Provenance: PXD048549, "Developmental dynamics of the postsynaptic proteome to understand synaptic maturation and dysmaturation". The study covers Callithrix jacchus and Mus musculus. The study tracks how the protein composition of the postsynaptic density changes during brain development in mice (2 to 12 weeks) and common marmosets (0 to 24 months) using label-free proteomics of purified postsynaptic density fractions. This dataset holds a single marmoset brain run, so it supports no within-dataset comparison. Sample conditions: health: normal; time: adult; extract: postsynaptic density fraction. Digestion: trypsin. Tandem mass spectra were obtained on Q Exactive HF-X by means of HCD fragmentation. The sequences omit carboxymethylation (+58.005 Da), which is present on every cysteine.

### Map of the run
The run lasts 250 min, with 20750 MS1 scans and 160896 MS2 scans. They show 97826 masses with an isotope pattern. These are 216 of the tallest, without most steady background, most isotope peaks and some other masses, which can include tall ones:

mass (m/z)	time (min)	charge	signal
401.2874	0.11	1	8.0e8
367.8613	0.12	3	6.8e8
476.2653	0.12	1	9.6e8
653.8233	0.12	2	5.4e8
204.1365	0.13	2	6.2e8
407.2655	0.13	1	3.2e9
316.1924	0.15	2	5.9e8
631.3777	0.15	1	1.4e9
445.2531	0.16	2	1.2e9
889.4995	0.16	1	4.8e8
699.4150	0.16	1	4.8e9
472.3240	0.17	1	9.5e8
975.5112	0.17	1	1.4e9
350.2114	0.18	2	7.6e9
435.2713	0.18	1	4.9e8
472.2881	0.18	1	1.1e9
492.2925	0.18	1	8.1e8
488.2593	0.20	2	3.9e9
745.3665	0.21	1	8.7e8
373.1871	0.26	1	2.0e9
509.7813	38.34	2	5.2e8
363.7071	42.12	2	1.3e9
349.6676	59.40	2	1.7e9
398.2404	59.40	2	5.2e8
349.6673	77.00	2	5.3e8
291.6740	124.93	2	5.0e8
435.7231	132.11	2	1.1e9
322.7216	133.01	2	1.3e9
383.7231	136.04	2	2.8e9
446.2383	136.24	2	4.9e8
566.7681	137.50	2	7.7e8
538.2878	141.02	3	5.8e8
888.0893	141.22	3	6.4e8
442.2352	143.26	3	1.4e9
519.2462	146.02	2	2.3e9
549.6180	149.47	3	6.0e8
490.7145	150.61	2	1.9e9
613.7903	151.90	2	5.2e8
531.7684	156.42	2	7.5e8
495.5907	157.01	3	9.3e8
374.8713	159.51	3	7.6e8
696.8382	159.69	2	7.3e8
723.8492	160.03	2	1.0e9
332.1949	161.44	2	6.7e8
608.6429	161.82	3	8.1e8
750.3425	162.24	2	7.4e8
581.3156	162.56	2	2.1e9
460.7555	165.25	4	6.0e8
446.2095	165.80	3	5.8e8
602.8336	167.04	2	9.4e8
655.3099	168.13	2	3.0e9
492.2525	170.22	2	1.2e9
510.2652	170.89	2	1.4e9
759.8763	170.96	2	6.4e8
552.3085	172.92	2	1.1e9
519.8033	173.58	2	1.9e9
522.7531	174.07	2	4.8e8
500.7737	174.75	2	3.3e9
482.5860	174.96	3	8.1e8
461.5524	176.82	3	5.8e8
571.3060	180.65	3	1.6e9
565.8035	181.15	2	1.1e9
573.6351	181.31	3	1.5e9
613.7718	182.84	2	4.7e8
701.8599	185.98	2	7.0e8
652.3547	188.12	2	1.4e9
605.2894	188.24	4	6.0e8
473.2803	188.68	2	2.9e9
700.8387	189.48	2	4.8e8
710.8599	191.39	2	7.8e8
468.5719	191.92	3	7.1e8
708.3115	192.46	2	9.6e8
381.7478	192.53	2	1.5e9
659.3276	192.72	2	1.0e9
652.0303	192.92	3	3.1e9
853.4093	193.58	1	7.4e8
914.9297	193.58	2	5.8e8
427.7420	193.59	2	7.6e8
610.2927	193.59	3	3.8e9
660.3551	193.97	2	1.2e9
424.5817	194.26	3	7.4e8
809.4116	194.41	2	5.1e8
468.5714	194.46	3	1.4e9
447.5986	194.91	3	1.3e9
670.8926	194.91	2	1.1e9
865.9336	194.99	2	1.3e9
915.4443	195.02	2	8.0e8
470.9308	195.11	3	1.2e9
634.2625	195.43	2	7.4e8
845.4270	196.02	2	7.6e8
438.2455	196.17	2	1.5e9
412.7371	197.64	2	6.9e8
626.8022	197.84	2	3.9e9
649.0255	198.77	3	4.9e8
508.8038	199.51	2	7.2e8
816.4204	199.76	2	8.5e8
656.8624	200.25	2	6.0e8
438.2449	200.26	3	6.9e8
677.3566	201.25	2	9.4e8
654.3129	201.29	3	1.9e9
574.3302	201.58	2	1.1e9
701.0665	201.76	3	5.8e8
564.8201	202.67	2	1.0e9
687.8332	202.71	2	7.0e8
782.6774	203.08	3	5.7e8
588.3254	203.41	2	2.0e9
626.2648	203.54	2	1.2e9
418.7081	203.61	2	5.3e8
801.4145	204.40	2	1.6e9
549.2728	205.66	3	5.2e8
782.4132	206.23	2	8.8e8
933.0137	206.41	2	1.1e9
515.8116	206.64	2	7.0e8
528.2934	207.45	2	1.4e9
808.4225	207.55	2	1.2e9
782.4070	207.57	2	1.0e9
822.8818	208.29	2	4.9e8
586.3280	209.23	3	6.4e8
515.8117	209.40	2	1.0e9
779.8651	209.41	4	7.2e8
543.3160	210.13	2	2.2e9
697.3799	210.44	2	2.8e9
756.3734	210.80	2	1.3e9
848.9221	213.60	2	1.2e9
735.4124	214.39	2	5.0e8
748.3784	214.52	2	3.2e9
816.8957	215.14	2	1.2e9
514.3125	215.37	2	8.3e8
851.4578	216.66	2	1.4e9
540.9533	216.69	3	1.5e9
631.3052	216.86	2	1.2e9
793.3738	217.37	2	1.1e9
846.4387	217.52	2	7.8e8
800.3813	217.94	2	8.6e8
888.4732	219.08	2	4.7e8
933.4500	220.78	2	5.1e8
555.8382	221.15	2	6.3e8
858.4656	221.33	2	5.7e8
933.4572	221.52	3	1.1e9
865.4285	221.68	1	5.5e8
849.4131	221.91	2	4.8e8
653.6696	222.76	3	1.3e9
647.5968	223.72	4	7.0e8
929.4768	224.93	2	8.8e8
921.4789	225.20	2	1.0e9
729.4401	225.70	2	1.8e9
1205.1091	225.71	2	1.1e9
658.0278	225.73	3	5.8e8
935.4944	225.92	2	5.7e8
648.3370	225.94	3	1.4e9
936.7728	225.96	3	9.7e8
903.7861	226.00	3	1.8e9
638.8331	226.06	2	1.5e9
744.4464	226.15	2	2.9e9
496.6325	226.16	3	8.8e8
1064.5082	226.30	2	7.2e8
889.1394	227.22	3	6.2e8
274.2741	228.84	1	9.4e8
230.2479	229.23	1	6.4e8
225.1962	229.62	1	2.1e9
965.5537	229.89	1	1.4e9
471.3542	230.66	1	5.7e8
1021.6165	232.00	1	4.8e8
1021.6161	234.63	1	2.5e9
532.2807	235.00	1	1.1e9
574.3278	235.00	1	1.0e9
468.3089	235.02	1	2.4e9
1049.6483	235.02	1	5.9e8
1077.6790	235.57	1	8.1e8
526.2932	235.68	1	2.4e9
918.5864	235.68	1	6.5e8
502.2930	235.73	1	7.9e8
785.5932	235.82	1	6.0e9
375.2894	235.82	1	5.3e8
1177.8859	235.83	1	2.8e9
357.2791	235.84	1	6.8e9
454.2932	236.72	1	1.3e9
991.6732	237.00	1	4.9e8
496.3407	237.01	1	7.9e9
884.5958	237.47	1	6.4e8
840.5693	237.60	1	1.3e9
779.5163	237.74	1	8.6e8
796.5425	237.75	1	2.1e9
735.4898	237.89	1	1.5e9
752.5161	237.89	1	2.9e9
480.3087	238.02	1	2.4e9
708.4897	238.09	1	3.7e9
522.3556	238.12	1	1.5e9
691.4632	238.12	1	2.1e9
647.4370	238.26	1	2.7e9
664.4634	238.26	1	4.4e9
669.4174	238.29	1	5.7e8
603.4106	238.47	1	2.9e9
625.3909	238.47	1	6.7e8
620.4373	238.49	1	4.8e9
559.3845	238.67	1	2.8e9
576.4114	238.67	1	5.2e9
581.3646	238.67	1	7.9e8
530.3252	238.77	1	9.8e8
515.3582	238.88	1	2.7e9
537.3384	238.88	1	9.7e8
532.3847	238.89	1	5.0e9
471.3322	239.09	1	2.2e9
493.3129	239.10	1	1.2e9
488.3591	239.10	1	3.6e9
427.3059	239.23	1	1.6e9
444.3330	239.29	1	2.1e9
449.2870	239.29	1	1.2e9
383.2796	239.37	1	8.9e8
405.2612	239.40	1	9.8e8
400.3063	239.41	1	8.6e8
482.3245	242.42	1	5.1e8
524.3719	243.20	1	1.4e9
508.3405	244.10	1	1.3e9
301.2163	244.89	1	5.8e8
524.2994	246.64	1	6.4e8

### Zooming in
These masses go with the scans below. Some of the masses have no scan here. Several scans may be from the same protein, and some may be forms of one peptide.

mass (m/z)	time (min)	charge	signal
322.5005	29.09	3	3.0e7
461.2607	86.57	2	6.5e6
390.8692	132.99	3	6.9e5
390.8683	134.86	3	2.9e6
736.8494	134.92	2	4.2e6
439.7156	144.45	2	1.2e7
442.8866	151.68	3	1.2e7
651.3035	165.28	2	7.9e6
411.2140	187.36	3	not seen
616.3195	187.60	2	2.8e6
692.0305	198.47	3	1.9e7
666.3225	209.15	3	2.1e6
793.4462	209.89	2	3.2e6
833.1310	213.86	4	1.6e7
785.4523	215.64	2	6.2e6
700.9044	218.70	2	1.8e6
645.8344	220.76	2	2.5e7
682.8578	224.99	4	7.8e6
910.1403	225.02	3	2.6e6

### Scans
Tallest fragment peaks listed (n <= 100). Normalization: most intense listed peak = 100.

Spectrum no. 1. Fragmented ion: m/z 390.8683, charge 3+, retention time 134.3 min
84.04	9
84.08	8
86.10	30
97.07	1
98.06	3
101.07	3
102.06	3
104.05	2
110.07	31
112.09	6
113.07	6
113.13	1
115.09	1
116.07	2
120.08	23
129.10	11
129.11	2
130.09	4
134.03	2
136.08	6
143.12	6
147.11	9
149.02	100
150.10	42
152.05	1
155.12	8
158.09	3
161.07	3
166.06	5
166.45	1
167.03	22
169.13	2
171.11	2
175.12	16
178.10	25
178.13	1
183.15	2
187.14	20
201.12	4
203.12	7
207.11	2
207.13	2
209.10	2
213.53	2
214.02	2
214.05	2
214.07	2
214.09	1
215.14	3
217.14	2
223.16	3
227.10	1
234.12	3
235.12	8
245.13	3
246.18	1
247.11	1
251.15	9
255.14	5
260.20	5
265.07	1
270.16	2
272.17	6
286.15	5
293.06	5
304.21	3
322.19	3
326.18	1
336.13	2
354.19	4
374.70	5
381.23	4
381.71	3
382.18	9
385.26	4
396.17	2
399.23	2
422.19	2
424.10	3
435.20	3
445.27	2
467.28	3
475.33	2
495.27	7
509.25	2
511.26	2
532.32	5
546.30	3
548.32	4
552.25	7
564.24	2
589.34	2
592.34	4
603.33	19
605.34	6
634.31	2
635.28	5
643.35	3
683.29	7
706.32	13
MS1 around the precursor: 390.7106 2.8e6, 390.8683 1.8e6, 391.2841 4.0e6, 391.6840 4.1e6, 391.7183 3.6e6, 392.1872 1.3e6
Top candidate: TLLHAAEVCR
ID confidence: 99%
Assigned peaks: 84.04 [imm(E-H2O)]; 86.10 [imm(L/I)]; 102.06 [imm(E)]; 110.07 [imm(H)]; 112.09 [imm(R-NH3)]; 129.11 [imm(R)]; 158.09 [y_1-NH3]; 175.12 [y_1]; 187.14 [a_2]; 215.14 [b_2]; 336.13 [y_2]; 422.19 [y_7^2]; 435.20 [y_3]; 564.24 [y_4]; 589.34 [b_6-H2O]; 635.28 [y_5]; 706.32 [y_6]

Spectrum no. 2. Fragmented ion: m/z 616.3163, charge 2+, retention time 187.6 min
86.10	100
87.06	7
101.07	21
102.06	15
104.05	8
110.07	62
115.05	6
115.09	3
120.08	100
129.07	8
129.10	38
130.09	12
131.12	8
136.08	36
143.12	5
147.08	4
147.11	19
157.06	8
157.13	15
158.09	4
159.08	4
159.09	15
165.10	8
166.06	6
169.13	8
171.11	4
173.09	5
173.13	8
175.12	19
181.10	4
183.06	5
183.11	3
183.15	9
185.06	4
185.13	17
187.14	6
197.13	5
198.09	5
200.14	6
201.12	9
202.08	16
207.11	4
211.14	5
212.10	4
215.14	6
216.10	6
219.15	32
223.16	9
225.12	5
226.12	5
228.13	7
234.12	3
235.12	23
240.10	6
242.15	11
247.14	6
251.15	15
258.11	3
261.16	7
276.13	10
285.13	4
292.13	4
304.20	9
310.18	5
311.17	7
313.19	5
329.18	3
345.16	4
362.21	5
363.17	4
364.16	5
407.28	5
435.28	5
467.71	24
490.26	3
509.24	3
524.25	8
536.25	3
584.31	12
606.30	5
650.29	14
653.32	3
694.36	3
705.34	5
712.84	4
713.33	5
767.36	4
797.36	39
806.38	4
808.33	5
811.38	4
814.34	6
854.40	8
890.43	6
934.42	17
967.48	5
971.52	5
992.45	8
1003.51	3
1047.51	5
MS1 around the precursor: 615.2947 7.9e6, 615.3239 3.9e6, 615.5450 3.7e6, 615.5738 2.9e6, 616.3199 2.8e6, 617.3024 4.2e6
Top candidate: ALLHFNSICR
ID confidence: 99%
Assigned peaks: 86.10 [imm(L/I)]; 87.06 [imm(N)]; 110.07 [imm(H)]; 120.08 [imm(F)]; 157.13 [a_2]; 158.09 [y_1-NH3]; 175.12 [y_1]; 185.13 [b_2]; 407.28 [a_4]; 435.28 [b_4]; 467.71 [y_7^2]; 524.25 [y_8^2]; 536.25 [y_4]; 650.29 [y_5]; 797.36 [y_6]; 934.42 [y_7]
Probably co-isolated: VFQSLPHENKPLTLSNYQTNK (4+), giving 147.11 [y_1]; 247.14 [b_2]; 261.16 [y_2]; 490.26 [y_4]; 767.36 [y_6]; 854.40 [y_7]; 967.48 [y_8]

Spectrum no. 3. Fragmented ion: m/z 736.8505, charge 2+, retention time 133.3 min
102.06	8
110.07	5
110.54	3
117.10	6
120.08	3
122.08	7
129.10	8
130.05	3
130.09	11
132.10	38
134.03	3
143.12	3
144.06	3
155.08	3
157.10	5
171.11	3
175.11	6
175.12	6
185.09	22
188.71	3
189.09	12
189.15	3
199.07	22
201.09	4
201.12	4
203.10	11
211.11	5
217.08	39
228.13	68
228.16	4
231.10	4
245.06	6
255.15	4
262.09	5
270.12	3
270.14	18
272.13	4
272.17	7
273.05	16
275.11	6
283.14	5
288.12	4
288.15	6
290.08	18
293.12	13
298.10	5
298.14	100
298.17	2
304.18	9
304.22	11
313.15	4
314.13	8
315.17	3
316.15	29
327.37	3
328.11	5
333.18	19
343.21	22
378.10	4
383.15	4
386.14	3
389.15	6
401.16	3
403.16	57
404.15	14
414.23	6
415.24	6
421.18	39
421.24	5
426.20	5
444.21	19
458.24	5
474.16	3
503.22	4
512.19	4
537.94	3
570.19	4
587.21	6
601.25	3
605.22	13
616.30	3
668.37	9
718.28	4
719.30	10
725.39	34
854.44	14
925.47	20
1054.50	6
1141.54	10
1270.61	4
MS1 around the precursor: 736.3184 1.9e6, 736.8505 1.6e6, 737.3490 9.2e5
Top candidate: TTESEAEGPLDAPR
ID confidence: 99%
Assigned peaks: 102.06 [imm(E)]; 175.11 [a_2]; 175.12 [y_1]; 185.09 [b_2-H2O]; 203.10 [b_2]; 255.15 [y_2-NH3]; 272.17 [y_2]; 314.13 [b_3-H2O]; 343.21 [y_3]; 401.16 [b_4-H2O]; 458.24 [y_4]; 601.25 [b_6-H2O]; 668.37 [y_6]; 725.39 [y_7]; 854.44 [y_8]; 925.47 [y_9]; 1054.50 [y_10]; 1141.54 [y_11]; 1270.61 [y_12]

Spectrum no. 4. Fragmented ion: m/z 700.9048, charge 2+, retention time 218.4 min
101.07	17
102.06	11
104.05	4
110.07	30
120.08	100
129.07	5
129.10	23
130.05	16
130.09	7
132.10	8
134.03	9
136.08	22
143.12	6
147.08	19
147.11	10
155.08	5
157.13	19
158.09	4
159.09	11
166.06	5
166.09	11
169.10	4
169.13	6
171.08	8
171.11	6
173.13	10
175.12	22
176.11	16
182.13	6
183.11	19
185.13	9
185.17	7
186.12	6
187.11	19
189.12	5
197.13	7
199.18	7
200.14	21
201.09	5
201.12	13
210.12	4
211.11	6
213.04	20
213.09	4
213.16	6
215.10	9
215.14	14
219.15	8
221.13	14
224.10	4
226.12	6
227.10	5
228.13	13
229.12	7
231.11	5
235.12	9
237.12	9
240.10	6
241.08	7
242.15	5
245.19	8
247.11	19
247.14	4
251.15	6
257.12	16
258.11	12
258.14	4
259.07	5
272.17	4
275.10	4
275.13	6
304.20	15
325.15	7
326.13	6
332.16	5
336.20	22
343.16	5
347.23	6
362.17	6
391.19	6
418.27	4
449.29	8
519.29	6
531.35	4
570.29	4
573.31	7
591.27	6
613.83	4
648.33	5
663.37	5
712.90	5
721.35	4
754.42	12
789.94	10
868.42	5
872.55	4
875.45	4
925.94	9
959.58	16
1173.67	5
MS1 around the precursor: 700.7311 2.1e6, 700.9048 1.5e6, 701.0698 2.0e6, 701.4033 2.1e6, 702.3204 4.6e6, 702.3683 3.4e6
Top candidate: QVDVSVELLASLK
ID confidence: 90%
Assigned peaks: 101.07 [a_1]; 102.06 [imm(E)]; 129.10 [y_1-H2O]; 130.09 [y_1-NH3]; 147.11 [y_1]; 200.14 [a_2]; 210.12 [b_2-H2O]; 211.11 [b_2-NH3]; 228.13 [b_2]; 325.15 [b_3-H2O]; 326.13 [b_3-NH3]; 343.16 [b_3]; 347.23 [y_3]; 418.27 [y_4]; 531.35 [y_5]; 872.55 [y_8]; 959.58 [y_9]; 1173.67 [y_11]

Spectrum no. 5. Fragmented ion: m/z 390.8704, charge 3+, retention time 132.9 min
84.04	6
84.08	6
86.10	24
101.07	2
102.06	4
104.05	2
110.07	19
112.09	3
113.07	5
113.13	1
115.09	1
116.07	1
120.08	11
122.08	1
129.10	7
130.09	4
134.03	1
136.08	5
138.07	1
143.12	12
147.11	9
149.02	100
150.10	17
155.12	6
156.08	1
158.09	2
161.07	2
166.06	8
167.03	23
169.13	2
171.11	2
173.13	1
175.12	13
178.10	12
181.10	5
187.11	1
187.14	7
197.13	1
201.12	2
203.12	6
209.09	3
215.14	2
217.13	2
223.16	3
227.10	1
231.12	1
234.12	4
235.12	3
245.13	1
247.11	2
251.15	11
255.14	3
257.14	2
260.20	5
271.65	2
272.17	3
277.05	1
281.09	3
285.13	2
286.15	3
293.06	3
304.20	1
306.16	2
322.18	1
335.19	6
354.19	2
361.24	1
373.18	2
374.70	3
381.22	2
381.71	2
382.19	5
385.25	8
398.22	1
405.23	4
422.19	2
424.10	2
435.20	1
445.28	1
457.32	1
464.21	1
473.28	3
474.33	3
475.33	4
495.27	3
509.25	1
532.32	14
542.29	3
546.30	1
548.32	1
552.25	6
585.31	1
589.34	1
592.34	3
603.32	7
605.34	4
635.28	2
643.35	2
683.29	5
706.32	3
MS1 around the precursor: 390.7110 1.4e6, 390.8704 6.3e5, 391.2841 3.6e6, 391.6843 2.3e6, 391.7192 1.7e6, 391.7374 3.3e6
Same precursor as scan 1. Shared peaks include scan 1's b_2, y_1, y_3, y_5, y_6 and y_7^2.
Top candidate: TLLHAAEVCR
ID confidence: 90%
Assigned peaks: 84.04 [imm(E-H2O)]; 86.10 [imm(L/I)]; 102.06 [imm(E)]; 110.07 [imm(H)]; 112.09 [imm(R-NH3)]; 158.09 [y_1-NH3]; 175.12 [y_1]; 187.14 [a_2]; 197.13 [b_2-H2O]; 215.14 [b_2]; 422.19 [y_7^2]; 435.20 [y_3]; 589.34 [b_6-H2O]; 635.28 [y_5]; 706.32 [y_6]

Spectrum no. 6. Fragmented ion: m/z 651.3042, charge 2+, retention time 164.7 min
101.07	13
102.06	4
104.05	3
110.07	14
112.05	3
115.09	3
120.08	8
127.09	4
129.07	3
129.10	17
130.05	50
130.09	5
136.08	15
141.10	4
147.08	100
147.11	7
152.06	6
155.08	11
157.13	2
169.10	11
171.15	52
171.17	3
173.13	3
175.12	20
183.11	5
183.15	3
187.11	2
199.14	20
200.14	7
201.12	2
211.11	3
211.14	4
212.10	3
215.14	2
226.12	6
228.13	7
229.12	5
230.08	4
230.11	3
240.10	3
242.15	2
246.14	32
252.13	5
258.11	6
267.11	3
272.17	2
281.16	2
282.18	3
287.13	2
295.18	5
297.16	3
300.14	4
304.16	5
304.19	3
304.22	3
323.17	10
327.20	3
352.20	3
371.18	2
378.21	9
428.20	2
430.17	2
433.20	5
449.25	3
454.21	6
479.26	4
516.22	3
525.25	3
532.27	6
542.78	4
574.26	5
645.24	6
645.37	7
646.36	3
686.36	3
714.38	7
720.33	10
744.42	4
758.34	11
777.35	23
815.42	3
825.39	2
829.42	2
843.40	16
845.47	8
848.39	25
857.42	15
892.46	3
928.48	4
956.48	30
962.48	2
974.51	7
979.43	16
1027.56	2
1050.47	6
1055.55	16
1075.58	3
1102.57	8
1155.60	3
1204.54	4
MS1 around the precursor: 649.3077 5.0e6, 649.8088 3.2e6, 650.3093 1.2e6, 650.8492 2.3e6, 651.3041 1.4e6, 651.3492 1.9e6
Top candidate: PGPAMAGPLSSCR
ID confidence: 99%
Assigned peaks: 104.05 [imm(M)]; 127.09 [a_2]; 155.08 [b_2]; 175.12 [y_1]; 252.13 [b_3]; 295.18 [a_4]; 323.17 [b_4]; 454.21 [b_5]; 525.25 [b_6]; 574.26 [y_11^2]; 720.33 [y_6]; 777.35 [y_7]; 848.39 [y_8]; 979.43 [y_9]; 1050.47 [y_10]; 1204.54 [y_12]

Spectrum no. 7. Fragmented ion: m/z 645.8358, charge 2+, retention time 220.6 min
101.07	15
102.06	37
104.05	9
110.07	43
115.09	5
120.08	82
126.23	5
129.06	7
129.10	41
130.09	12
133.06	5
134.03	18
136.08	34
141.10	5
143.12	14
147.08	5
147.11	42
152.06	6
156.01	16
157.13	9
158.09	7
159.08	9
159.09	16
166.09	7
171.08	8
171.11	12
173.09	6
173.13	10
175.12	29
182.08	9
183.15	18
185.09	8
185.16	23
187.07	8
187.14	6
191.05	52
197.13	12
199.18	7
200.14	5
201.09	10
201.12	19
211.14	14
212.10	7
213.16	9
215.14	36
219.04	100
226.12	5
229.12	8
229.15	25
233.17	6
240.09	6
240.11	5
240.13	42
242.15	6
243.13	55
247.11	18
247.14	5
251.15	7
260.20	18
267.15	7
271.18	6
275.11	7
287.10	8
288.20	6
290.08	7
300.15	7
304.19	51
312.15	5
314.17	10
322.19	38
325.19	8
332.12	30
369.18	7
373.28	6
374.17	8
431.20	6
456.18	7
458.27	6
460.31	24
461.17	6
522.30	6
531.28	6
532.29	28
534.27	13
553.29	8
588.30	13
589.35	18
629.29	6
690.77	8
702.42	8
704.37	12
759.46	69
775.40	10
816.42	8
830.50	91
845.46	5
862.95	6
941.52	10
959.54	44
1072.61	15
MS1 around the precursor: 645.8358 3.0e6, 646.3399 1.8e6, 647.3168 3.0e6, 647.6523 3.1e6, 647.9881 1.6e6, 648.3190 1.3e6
Top candidate: GCLEAGLESLLK
ID confidence: 99%
Assigned peaks: 102.06 [imm(E)]; 129.10 [y_1-H2O]; 130.09 [y_1-NH3]; 147.11 [y_1]; 191.05 [a_2]; 219.04 [b_2]; 242.15 [int AGL]; 260.20 [y_2]; 300.15 [int GLE]; 314.17 [int LEA]; 332.12 [b_3]; 373.28 [y_3]; 460.31 [y_4]; 461.17 [b_4]; 589.35 [y_5]; 759.46 [y_7]; 830.50 [y_8]; 941.52 [y_9-H2O]; 959.54 [y_9]; 1072.61 [y_10]

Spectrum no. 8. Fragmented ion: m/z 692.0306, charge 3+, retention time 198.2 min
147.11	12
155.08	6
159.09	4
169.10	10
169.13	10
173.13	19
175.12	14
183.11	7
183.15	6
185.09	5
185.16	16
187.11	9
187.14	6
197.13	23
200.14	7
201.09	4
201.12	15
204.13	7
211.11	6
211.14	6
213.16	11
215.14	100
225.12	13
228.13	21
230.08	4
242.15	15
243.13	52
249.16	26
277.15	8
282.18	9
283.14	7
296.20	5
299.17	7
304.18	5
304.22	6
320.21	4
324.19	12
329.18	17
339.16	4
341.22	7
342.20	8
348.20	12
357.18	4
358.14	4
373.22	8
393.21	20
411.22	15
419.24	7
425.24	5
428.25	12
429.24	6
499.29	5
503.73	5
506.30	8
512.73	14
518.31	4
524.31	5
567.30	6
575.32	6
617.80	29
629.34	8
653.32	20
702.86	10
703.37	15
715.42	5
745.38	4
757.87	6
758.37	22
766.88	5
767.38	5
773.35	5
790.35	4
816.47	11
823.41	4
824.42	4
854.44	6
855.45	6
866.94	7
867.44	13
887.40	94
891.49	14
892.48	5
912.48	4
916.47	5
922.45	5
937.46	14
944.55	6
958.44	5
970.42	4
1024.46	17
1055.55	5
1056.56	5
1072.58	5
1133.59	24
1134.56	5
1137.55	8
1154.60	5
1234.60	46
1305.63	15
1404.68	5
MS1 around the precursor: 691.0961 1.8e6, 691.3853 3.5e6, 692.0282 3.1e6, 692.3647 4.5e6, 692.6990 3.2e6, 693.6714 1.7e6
Top candidate: EIVSLQVAPLHPCQQPTR
ID confidence: 99%
Assigned peaks: 169.10 [int AP]; 173.13 [int SL-CO]; 175.12 [y_1]; 183.11 [int SL-H2O]; 183.15 [int PL-CO]; 185.16 [int IV-CO]; 187.11 [int VS]; 200.14 [int QV-CO]; 201.12 [int SL]; 211.14 [int PL]; 213.16 [int IV]; 215.14 [a_2]; 225.12 [b_2-H2O]; 228.13 [int QV]; 242.15 [int LQ]; 243.13 [b_2]; 282.18 [int APL]; 299.17 [int QVA]; 324.19 [b_3-H2O]; 329.18 [int SLQ]; 341.22 [int LQV]; 342.20 [b_3]; 348.20 [int PLH]; 373.22 [y_3]; 411.22 [b_4-H2O]; 419.24 [int APLH]; 428.25 [int VSLQ]; 429.24 [b_4]; 503.73 [y_8-H2O^2]; 512.73 [y_8^2]; 524.31 [b_5-H2O]; 617.80 [y_10^2]; 629.34 [y_5]; 653.32 [y_11^2]; 702.86 [y_12^2]; 757.87 [y_13-H2O^2]; 758.37 [y_13-NH3^2]; 766.88 [y_13^2]; 767.38 [y_13^2 M+1]; 790.35 [y_6]; 866.94 [y_15^2]; 867.44 [y_15^2 M+1]; 887.40 [y_7]; 916.47 [y_16^2]; 1024.46 [y_8]; 1137.55 [y_9]; 1234.60 [y_10]; 1305.63 [y_11]

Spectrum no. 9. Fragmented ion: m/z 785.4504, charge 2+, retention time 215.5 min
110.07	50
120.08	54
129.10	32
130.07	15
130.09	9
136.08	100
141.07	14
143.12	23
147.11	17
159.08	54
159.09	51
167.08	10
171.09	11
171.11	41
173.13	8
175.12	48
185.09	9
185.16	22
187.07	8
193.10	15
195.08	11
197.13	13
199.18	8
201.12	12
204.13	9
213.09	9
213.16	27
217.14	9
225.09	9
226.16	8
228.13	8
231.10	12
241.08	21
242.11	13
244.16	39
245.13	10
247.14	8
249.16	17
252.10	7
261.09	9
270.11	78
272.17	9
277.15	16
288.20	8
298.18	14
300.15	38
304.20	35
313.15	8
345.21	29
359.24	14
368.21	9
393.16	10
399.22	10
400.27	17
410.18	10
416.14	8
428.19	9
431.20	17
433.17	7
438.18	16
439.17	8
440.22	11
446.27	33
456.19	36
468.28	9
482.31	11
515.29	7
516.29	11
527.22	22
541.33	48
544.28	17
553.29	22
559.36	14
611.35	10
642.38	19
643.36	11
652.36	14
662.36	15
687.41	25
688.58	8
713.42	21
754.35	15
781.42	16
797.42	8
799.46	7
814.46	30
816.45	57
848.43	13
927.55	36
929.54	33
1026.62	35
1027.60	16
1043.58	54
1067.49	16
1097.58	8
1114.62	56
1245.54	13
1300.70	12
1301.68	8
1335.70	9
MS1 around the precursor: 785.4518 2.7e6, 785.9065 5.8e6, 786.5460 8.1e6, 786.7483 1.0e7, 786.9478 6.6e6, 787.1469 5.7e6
Top candidate: GLEMLVLTATPVTPK
ID confidence: 99%
Assigned peaks: 129.10 [y_1-H2O]; 130.09 [y_1-NH3]; 143.12 [a_2]; 147.11 [y_1]; 171.11 [b_2]; 226.16 [y_2-H2O]; 244.16 [y_2]; 298.18 [int TPV]; 300.15 [b_3]; 345.21 [y_3]; 399.22 [y_8-NH3^2]; 431.20 [b_4]; 516.29 [a_5]; 541.33 [y_5]; 544.28 [b_5]; 642.38 [y_6]; 643.36 [b_6]; 713.42 [y_7]; 814.46 [y_8]; 927.55 [y_9]; 1026.62 [y_10]

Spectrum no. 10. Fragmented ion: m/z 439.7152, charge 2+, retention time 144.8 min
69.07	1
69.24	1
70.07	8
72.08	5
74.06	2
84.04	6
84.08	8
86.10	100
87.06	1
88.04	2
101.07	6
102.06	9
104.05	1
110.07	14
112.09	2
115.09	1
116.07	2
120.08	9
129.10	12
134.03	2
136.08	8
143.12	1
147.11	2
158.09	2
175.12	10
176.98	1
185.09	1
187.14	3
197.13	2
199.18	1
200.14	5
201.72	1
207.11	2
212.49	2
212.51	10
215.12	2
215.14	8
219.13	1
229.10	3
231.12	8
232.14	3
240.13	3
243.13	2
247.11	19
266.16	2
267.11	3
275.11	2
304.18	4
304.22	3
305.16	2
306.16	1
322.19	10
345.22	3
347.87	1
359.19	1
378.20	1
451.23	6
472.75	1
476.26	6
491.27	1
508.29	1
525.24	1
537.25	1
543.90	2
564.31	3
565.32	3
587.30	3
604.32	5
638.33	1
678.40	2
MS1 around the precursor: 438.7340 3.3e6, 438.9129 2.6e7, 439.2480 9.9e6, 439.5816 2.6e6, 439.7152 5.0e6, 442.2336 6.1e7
Top candidate: CLQMIGR
ID confidence: 98%
Assigned peaks: 84.04 [imm(Q-NH3)]; 86.10 [imm(L/I)]; 101.07 [imm(Q)]; 104.05 [imm(M)]; 112.09 [imm(R-NH3)]; 134.03 [a_1]; 158.09 [y_1-NH3]; 175.12 [y_1]; 215.12 [y_2-NH3]; 232.14 [y_2]; 247.11 [a_2]; 275.11 [b_2]; 345.22 [y_3]; 476.26 [y_4]; 587.30 [y_5-NH3]; 604.32 [y_5]

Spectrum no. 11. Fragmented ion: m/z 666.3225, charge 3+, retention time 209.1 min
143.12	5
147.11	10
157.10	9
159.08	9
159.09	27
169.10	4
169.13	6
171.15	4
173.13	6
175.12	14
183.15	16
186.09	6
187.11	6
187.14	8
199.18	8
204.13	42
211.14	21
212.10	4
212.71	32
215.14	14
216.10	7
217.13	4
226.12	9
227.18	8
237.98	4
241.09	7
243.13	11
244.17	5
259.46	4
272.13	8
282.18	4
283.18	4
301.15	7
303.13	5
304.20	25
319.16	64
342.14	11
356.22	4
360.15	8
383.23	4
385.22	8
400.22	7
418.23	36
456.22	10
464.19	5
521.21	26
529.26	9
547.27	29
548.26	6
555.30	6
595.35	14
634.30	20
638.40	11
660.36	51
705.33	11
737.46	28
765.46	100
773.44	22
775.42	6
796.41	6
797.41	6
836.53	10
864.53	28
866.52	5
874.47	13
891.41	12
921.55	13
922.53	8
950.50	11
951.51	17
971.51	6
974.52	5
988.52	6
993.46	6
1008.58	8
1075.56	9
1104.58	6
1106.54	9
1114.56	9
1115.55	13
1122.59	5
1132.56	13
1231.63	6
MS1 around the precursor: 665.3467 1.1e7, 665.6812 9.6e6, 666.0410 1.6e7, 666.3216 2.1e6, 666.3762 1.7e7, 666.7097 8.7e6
Top candidate: SATDPVGHEVIWALGAGCR
ID confidence: 90%
Assigned peaks: 159.08 [b_2]; 159.09 [imm(W)]; 175.12 [y_1]; 464.19 [y_4]; 521.21 [y_5]; 634.30 [y_6]; 705.33 [y_7]; 891.41 [y_8]; 993.46 [b_10]; 1106.54 [b_11]

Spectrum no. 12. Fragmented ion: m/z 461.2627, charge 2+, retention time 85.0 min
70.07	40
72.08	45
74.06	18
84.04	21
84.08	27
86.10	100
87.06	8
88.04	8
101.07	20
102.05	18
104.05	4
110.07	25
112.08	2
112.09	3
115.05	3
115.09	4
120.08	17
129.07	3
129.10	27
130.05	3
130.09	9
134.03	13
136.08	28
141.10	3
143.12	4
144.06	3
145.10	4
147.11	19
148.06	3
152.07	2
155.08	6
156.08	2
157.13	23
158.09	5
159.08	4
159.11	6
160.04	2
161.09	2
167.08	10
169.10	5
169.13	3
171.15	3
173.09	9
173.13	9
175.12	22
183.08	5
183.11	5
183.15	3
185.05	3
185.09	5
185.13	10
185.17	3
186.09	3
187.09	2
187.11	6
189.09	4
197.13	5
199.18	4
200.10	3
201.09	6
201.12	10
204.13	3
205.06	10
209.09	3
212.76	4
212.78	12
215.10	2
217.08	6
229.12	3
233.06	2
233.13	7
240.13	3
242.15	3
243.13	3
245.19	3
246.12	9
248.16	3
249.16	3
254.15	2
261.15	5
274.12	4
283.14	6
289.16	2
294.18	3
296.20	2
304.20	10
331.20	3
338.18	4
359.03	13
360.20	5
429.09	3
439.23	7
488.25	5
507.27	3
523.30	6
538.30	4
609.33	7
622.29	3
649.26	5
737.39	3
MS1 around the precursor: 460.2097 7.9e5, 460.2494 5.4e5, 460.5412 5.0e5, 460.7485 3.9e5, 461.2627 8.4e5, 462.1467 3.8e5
Top candidate: ALQAVTYR
ID confidence: 99%
Assigned peaks: 72.08 [imm(V)]; 74.06 [imm(T)]; 84.04 [imm(Q-NH3)]; 86.10 [imm(L/I)]; 101.07 [imm(Q)]; 112.09 [imm(R-NH3)]; 136.08 [imm(Y)]; 157.13 [a_2]; 158.09 [y_1-NH3]; 175.12 [y_1]; 185.13 [b_2]; 338.18 [y_2]; 360.20 [y_6-H2O^2]; 439.23 [y_3]; 538.30 [y_4]; 609.33 [y_5]; 737.39 [y_6]

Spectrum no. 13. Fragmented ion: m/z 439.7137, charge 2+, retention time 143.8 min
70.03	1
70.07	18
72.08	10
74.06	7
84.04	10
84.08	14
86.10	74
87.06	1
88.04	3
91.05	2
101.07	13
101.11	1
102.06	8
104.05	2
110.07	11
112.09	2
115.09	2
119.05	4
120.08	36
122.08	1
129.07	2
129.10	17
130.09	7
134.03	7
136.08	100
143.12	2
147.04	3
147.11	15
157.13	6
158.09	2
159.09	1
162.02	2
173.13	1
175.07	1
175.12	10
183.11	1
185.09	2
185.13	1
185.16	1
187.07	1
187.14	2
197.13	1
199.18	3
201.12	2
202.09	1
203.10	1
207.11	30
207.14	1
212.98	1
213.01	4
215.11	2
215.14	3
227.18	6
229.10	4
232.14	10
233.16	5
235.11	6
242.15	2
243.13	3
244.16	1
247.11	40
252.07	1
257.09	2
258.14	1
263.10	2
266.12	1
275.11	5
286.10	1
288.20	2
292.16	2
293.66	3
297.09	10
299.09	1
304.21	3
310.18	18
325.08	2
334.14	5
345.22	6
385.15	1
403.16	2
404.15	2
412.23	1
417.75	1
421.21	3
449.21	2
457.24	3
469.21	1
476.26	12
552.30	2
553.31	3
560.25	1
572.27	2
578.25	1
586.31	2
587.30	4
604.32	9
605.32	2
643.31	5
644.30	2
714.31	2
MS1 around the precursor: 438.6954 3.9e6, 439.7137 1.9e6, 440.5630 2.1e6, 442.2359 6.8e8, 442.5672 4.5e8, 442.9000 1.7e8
The same precursor as scan 10. Shared peaks include scan 10's b_2, y_1, y_2, y_3, y_4 and y_5.
Top candidate: CLQMIGR
ID confidence: 98%
Assigned peaks: 84.04 [imm(Q-NH3)]; 86.10 [imm(L/I)]; 101.07 [imm(Q)]; 104.05 [imm(M)]; 112.09 [imm(R-NH3)]; 134.03 [a_1]; 158.09 [y_1-NH3]; 175.12 [y_1]; 215.11 [y_2-NH3]; 232.14 [y_2]; 247.11 [a_2]; 257.09 [b_2-H2O]; 275.11 [b_2]; 345.22 [y_3]; 385.15 [b_3-H2O]; 403.16 [b_3]; 476.26 [y_4]; 587.30 [y_5-NH3]; 604.32 [y_5]

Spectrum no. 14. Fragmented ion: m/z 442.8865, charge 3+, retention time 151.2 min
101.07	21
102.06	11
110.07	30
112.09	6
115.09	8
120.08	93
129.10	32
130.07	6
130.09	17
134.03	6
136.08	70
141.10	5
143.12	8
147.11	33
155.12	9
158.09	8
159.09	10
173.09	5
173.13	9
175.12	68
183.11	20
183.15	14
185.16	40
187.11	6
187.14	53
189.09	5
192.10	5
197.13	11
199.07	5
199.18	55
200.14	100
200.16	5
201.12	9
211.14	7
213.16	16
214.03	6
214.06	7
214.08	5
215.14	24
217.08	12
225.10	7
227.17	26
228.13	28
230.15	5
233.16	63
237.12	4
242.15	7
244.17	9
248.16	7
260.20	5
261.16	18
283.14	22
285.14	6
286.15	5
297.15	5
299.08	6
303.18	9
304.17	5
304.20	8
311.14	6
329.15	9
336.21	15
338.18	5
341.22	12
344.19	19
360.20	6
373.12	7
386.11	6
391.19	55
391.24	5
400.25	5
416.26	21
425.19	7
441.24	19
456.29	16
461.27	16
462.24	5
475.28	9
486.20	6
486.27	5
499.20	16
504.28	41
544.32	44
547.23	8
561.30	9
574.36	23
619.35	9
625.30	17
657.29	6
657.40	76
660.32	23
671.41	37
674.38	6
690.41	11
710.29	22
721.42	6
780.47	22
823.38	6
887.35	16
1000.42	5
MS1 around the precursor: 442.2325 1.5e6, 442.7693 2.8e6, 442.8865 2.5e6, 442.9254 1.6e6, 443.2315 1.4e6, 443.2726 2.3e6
Top candidate: ISHCPNILTDR
ID confidence: 99%
Assigned peaks: 110.07 [imm(H)]; 112.09 [imm(R-NH3)]; 158.09 [y_1-NH3]; 173.13 [a_2]; 175.12 [y_1]; 183.11 [b_2-H2O]; 201.12 [b_2]; 338.18 [b_3]; 391.19 [y_3]; 486.27 [y_4-H2O]; 499.20 [b_4]; 504.28 [y_4]; 710.29 [b_6]; 823.38 [b_7]

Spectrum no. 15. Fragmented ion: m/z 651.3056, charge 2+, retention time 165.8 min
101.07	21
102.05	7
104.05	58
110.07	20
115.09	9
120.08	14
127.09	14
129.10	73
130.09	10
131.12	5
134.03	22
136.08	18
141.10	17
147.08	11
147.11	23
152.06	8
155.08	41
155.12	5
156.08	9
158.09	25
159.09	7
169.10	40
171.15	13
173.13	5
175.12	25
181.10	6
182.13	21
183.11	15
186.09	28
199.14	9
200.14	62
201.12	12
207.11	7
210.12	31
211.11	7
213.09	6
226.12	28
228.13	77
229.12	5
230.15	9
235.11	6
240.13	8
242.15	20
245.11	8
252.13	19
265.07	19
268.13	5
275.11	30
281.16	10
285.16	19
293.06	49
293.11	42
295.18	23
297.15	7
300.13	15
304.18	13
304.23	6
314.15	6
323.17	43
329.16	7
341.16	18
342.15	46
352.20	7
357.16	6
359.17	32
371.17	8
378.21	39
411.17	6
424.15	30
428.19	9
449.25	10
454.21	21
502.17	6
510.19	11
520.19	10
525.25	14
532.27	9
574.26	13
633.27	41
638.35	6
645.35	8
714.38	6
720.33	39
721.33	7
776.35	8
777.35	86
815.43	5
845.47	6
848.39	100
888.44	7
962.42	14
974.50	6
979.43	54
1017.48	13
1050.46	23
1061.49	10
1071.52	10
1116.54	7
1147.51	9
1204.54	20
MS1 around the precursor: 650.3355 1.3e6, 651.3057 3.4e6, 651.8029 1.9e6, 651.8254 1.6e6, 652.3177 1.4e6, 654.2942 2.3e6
Same precursor as scan 6. Shared peaks include that scan's y_1, y_6, y_7, y_8, y_9, y_10, y_11^2 and y_12.
Top candidate: PGPAMAGPLSSCR
ID confidence: 99%
Assigned peaks: 104.05 [imm(M)]; 127.09 [a_2]; 155.08 [b_2]; 158.09 [y_1-NH3]; 175.12 [y_1]; 226.12 [int GPA]; 252.13 [b_3]; 295.18 [a_4]; 300.13 [int PAM]; 323.17 [b_4]; 357.16 [int GPAM]; 371.17 [int PAMA]; 428.19 [int PAMAG]; 454.21 [b_5]; 510.19 [y_4]; 525.25 [b_6]; 574.26 [y_11^2]; 720.33 [y_6]; 777.35 [y_7]; 848.39 [y_8]; 979.43 [y_9]; 1050.46 [y_10]; 1147.51 [y_11]; 1204.54 [y_12]

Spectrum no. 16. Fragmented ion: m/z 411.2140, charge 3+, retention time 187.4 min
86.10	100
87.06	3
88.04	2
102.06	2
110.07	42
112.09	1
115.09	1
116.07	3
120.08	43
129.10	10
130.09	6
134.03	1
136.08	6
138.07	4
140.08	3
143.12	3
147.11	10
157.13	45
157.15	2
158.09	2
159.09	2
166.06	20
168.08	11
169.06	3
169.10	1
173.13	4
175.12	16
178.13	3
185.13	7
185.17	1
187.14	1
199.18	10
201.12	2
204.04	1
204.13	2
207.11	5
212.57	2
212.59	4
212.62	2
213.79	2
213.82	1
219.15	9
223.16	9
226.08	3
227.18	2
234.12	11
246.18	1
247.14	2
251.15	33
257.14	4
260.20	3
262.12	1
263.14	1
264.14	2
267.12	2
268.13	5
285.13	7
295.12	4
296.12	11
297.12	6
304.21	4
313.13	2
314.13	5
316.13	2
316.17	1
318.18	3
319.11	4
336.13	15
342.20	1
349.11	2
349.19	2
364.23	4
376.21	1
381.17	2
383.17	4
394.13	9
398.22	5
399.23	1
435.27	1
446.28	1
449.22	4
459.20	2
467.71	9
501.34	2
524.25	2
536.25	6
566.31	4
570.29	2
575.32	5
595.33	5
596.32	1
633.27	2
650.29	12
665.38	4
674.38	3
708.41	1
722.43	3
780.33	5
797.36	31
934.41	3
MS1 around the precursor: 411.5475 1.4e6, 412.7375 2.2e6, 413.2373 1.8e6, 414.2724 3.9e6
Same neutral mass as scan 2, in a different charge state and at about the same time. Recurring here: scan 2's b_4, y_1, y_4, y_5, y_6, y_7, y_7^2 and y_8^2.
Top candidate: ALLHFNSICR
ID confidence: 99%
Assigned peaks: 86.10 [imm(L/I)]; 87.06 [imm(N)]; 110.07 [imm(H)]; 112.09 [imm(R-NH3)]; 120.08 [imm(F)]; 157.13 [a_2]; 158.09 [y_1-NH3]; 173.13 [int SI-CO]; 175.12 [y_1]; 185.13 [b_2]; 199.18 [int LL-CO]; 201.12 [int SI]; 223.16 [int LH-CO]; 227.18 [int LL]; 234.12 [int FN-CO]; 251.15 [int LH]; 257.14 [int HF-CO]; 262.12 [int FN]; 285.13 [int HF]; 319.11 [y_2-NH3]; 336.13 [y_2]; 364.23 [int LLH]; 398.22 [int LHF]; 435.27 [b_4]; 449.22 [y_3]; 459.20 [y_7-NH3^2]; 467.71 [y_7^2]; 524.25 [y_8^2]; 536.25 [y_4]; 633.27 [y_5-NH3]; 650.29 [y_5]; 780.33 [y_6-NH3]; 797.36 [y_6]; 934.41 [y_7]

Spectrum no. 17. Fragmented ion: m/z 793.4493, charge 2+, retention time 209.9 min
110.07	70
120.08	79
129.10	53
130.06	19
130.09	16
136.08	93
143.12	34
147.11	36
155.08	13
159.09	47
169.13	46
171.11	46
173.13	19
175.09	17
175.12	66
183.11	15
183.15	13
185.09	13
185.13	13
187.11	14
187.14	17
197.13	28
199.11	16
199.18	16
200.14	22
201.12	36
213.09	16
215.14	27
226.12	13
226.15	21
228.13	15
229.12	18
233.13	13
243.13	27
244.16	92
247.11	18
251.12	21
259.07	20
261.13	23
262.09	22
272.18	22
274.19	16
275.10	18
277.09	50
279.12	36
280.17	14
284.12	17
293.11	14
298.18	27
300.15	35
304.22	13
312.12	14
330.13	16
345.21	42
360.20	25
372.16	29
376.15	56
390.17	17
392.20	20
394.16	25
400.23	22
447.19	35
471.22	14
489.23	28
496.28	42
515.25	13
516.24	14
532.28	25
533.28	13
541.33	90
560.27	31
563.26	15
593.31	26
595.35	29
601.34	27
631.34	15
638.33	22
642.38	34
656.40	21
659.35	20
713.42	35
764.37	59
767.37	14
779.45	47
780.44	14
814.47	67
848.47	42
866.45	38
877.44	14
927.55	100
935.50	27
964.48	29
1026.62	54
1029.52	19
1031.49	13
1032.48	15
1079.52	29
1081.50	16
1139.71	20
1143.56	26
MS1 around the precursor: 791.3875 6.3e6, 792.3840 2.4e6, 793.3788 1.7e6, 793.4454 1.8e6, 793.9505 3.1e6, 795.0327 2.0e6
Relative to scan 9, this peptide measures about 16.00 Da heavier. Shared peaks include that scan's y_2, y_3, y_5, y_6, y_7, y_8, y_9 and y_10. Shifted by that mass: scan 9's b_4 to 447.19, b_5 to 560.27, b_6 to 659.35.
Top candidate: GLEM(+15.99)LVLTATPVTPK
ID confidence: 99%
Assigned peaks: 129.10 [y_1-H2O]; 130.09 [y_1-NH3]; 143.12 [a_2]; 147.11 [y_1]; 171.11 [b_2]; 226.15 [y_2-H2O]; 244.16 [y_2]; 280.17 [int TPV-H2O]; 298.18 [int TPV]; 300.15 [b_3]; 345.21 [y_3]; 360.20 [int M(+15.99)LV]; 372.16 [int LEM(+15.99)-H2O]; 390.17 [int LEM(+15.99)]; 447.19 [b_4]; 496.28 [b_5-CH4SO]; 532.28 [a_5]; 541.33 [y_5]; 560.27 [b_5]; 595.35 [b_6-CH4SO]; 642.38 [y_6]; 659.35 [b_6]; 713.42 [y_7]; 814.47 [y_8]; 927.55 [y_9]; 1026.62 [y_10]; 1139.71 [y_11]

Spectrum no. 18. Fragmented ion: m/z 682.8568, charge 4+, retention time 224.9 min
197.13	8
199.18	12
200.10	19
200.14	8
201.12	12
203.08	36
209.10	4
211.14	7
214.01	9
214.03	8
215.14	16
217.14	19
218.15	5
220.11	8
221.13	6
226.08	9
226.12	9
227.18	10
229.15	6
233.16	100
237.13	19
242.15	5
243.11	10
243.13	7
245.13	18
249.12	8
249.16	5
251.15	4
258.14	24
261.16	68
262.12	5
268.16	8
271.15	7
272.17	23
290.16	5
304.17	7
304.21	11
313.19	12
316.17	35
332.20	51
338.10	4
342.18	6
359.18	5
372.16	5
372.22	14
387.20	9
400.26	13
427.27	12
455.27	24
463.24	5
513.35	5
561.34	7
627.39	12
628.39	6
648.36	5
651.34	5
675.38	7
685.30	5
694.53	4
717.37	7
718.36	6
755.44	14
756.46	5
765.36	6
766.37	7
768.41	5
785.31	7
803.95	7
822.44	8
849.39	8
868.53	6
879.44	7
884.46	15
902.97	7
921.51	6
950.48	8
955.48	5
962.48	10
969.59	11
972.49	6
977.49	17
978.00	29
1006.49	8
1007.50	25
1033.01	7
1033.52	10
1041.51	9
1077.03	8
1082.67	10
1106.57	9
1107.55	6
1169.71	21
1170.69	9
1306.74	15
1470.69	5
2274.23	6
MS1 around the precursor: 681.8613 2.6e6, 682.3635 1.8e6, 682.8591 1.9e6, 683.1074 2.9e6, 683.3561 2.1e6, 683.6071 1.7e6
Top candidate: FLAMLAQWCTQAHSLTLQNLKPR
ID confidence: 99%
Assigned peaks: 233.16 [a_2]; 261.16 [b_2]; 272.17 [y_2]; 313.19 [int LAQ]; 316.17 [int LAM]; 332.20 [b_3]; 387.20 [int AMLA]; 400.26 [y_3]; 463.24 [b_4]; 513.35 [y_4]; 627.39 [y_5]; 718.36 [y_18^3]; 755.44 [y_6]; 803.95 [y_14^2]; 868.53 [y_7]; 884.46 [y_15^2]; 969.59 [y_8]; 977.49 [y_16^2]; 978.00 [y_16^2 M+1]; 1033.01 [y_17-NH3^2]; 1033.52 [y_17-NH3^2 M+1]; 1041.51 [y_17^2]; 1082.67 [y_9]; 1169.71 [y_10]; 1306.74 [y_11]

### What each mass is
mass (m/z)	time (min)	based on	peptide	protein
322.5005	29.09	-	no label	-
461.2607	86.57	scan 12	ALQAVTYR	FBXO41
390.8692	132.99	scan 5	TLLHAAEVCR	FBXO41
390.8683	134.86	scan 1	TLLHAAEVCR	FBXO41
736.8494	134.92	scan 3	TTESEAEGPLDAPR	FBXO41
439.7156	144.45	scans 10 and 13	CLQMIGR	FBXO41
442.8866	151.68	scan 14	ISHCPNILTDR	FBXO41
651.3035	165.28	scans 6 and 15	PGPAMAGPLSSCR	FBXO41
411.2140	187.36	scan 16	ALLHFNSICR	FBXO41
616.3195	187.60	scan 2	ALLHFNSICR	FBXO41
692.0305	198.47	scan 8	EIVSLQVAPLHPCQQPTR	FBXO41
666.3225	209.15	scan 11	SATDPVGHEVIWALGAGCR	FBXO41
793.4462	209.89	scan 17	GLEM(+15.99)LVLTATPVTPK	FBXO41
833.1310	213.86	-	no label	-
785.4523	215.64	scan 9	GLEMLVLTATPVTPK	FBXO41
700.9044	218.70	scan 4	QVDVSVELLASLK	FBXO41
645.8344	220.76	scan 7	GCLEAGLESLLK	FBXO41
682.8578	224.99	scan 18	FLAMLAQWCTQAHSLTLQNLKPR	FBXO41
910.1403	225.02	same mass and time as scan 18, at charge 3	FLAMLAQWCTQAHSLTLQNLKPR	FBXO41

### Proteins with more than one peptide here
- Scans 1, 2, 3, 4, 5, 6, 7, 8, 9, 10, 11, 12, 13, 14, 15, 16, 17 and 18: 13 peptides of F-box only protein 41 (FBXO41, U3DV63). These scans cover residues 276-288, 494-520, 569-578, 604-626, 643-654, 665-675, 686-730, 735-741 and 797-821 of its 876 residues.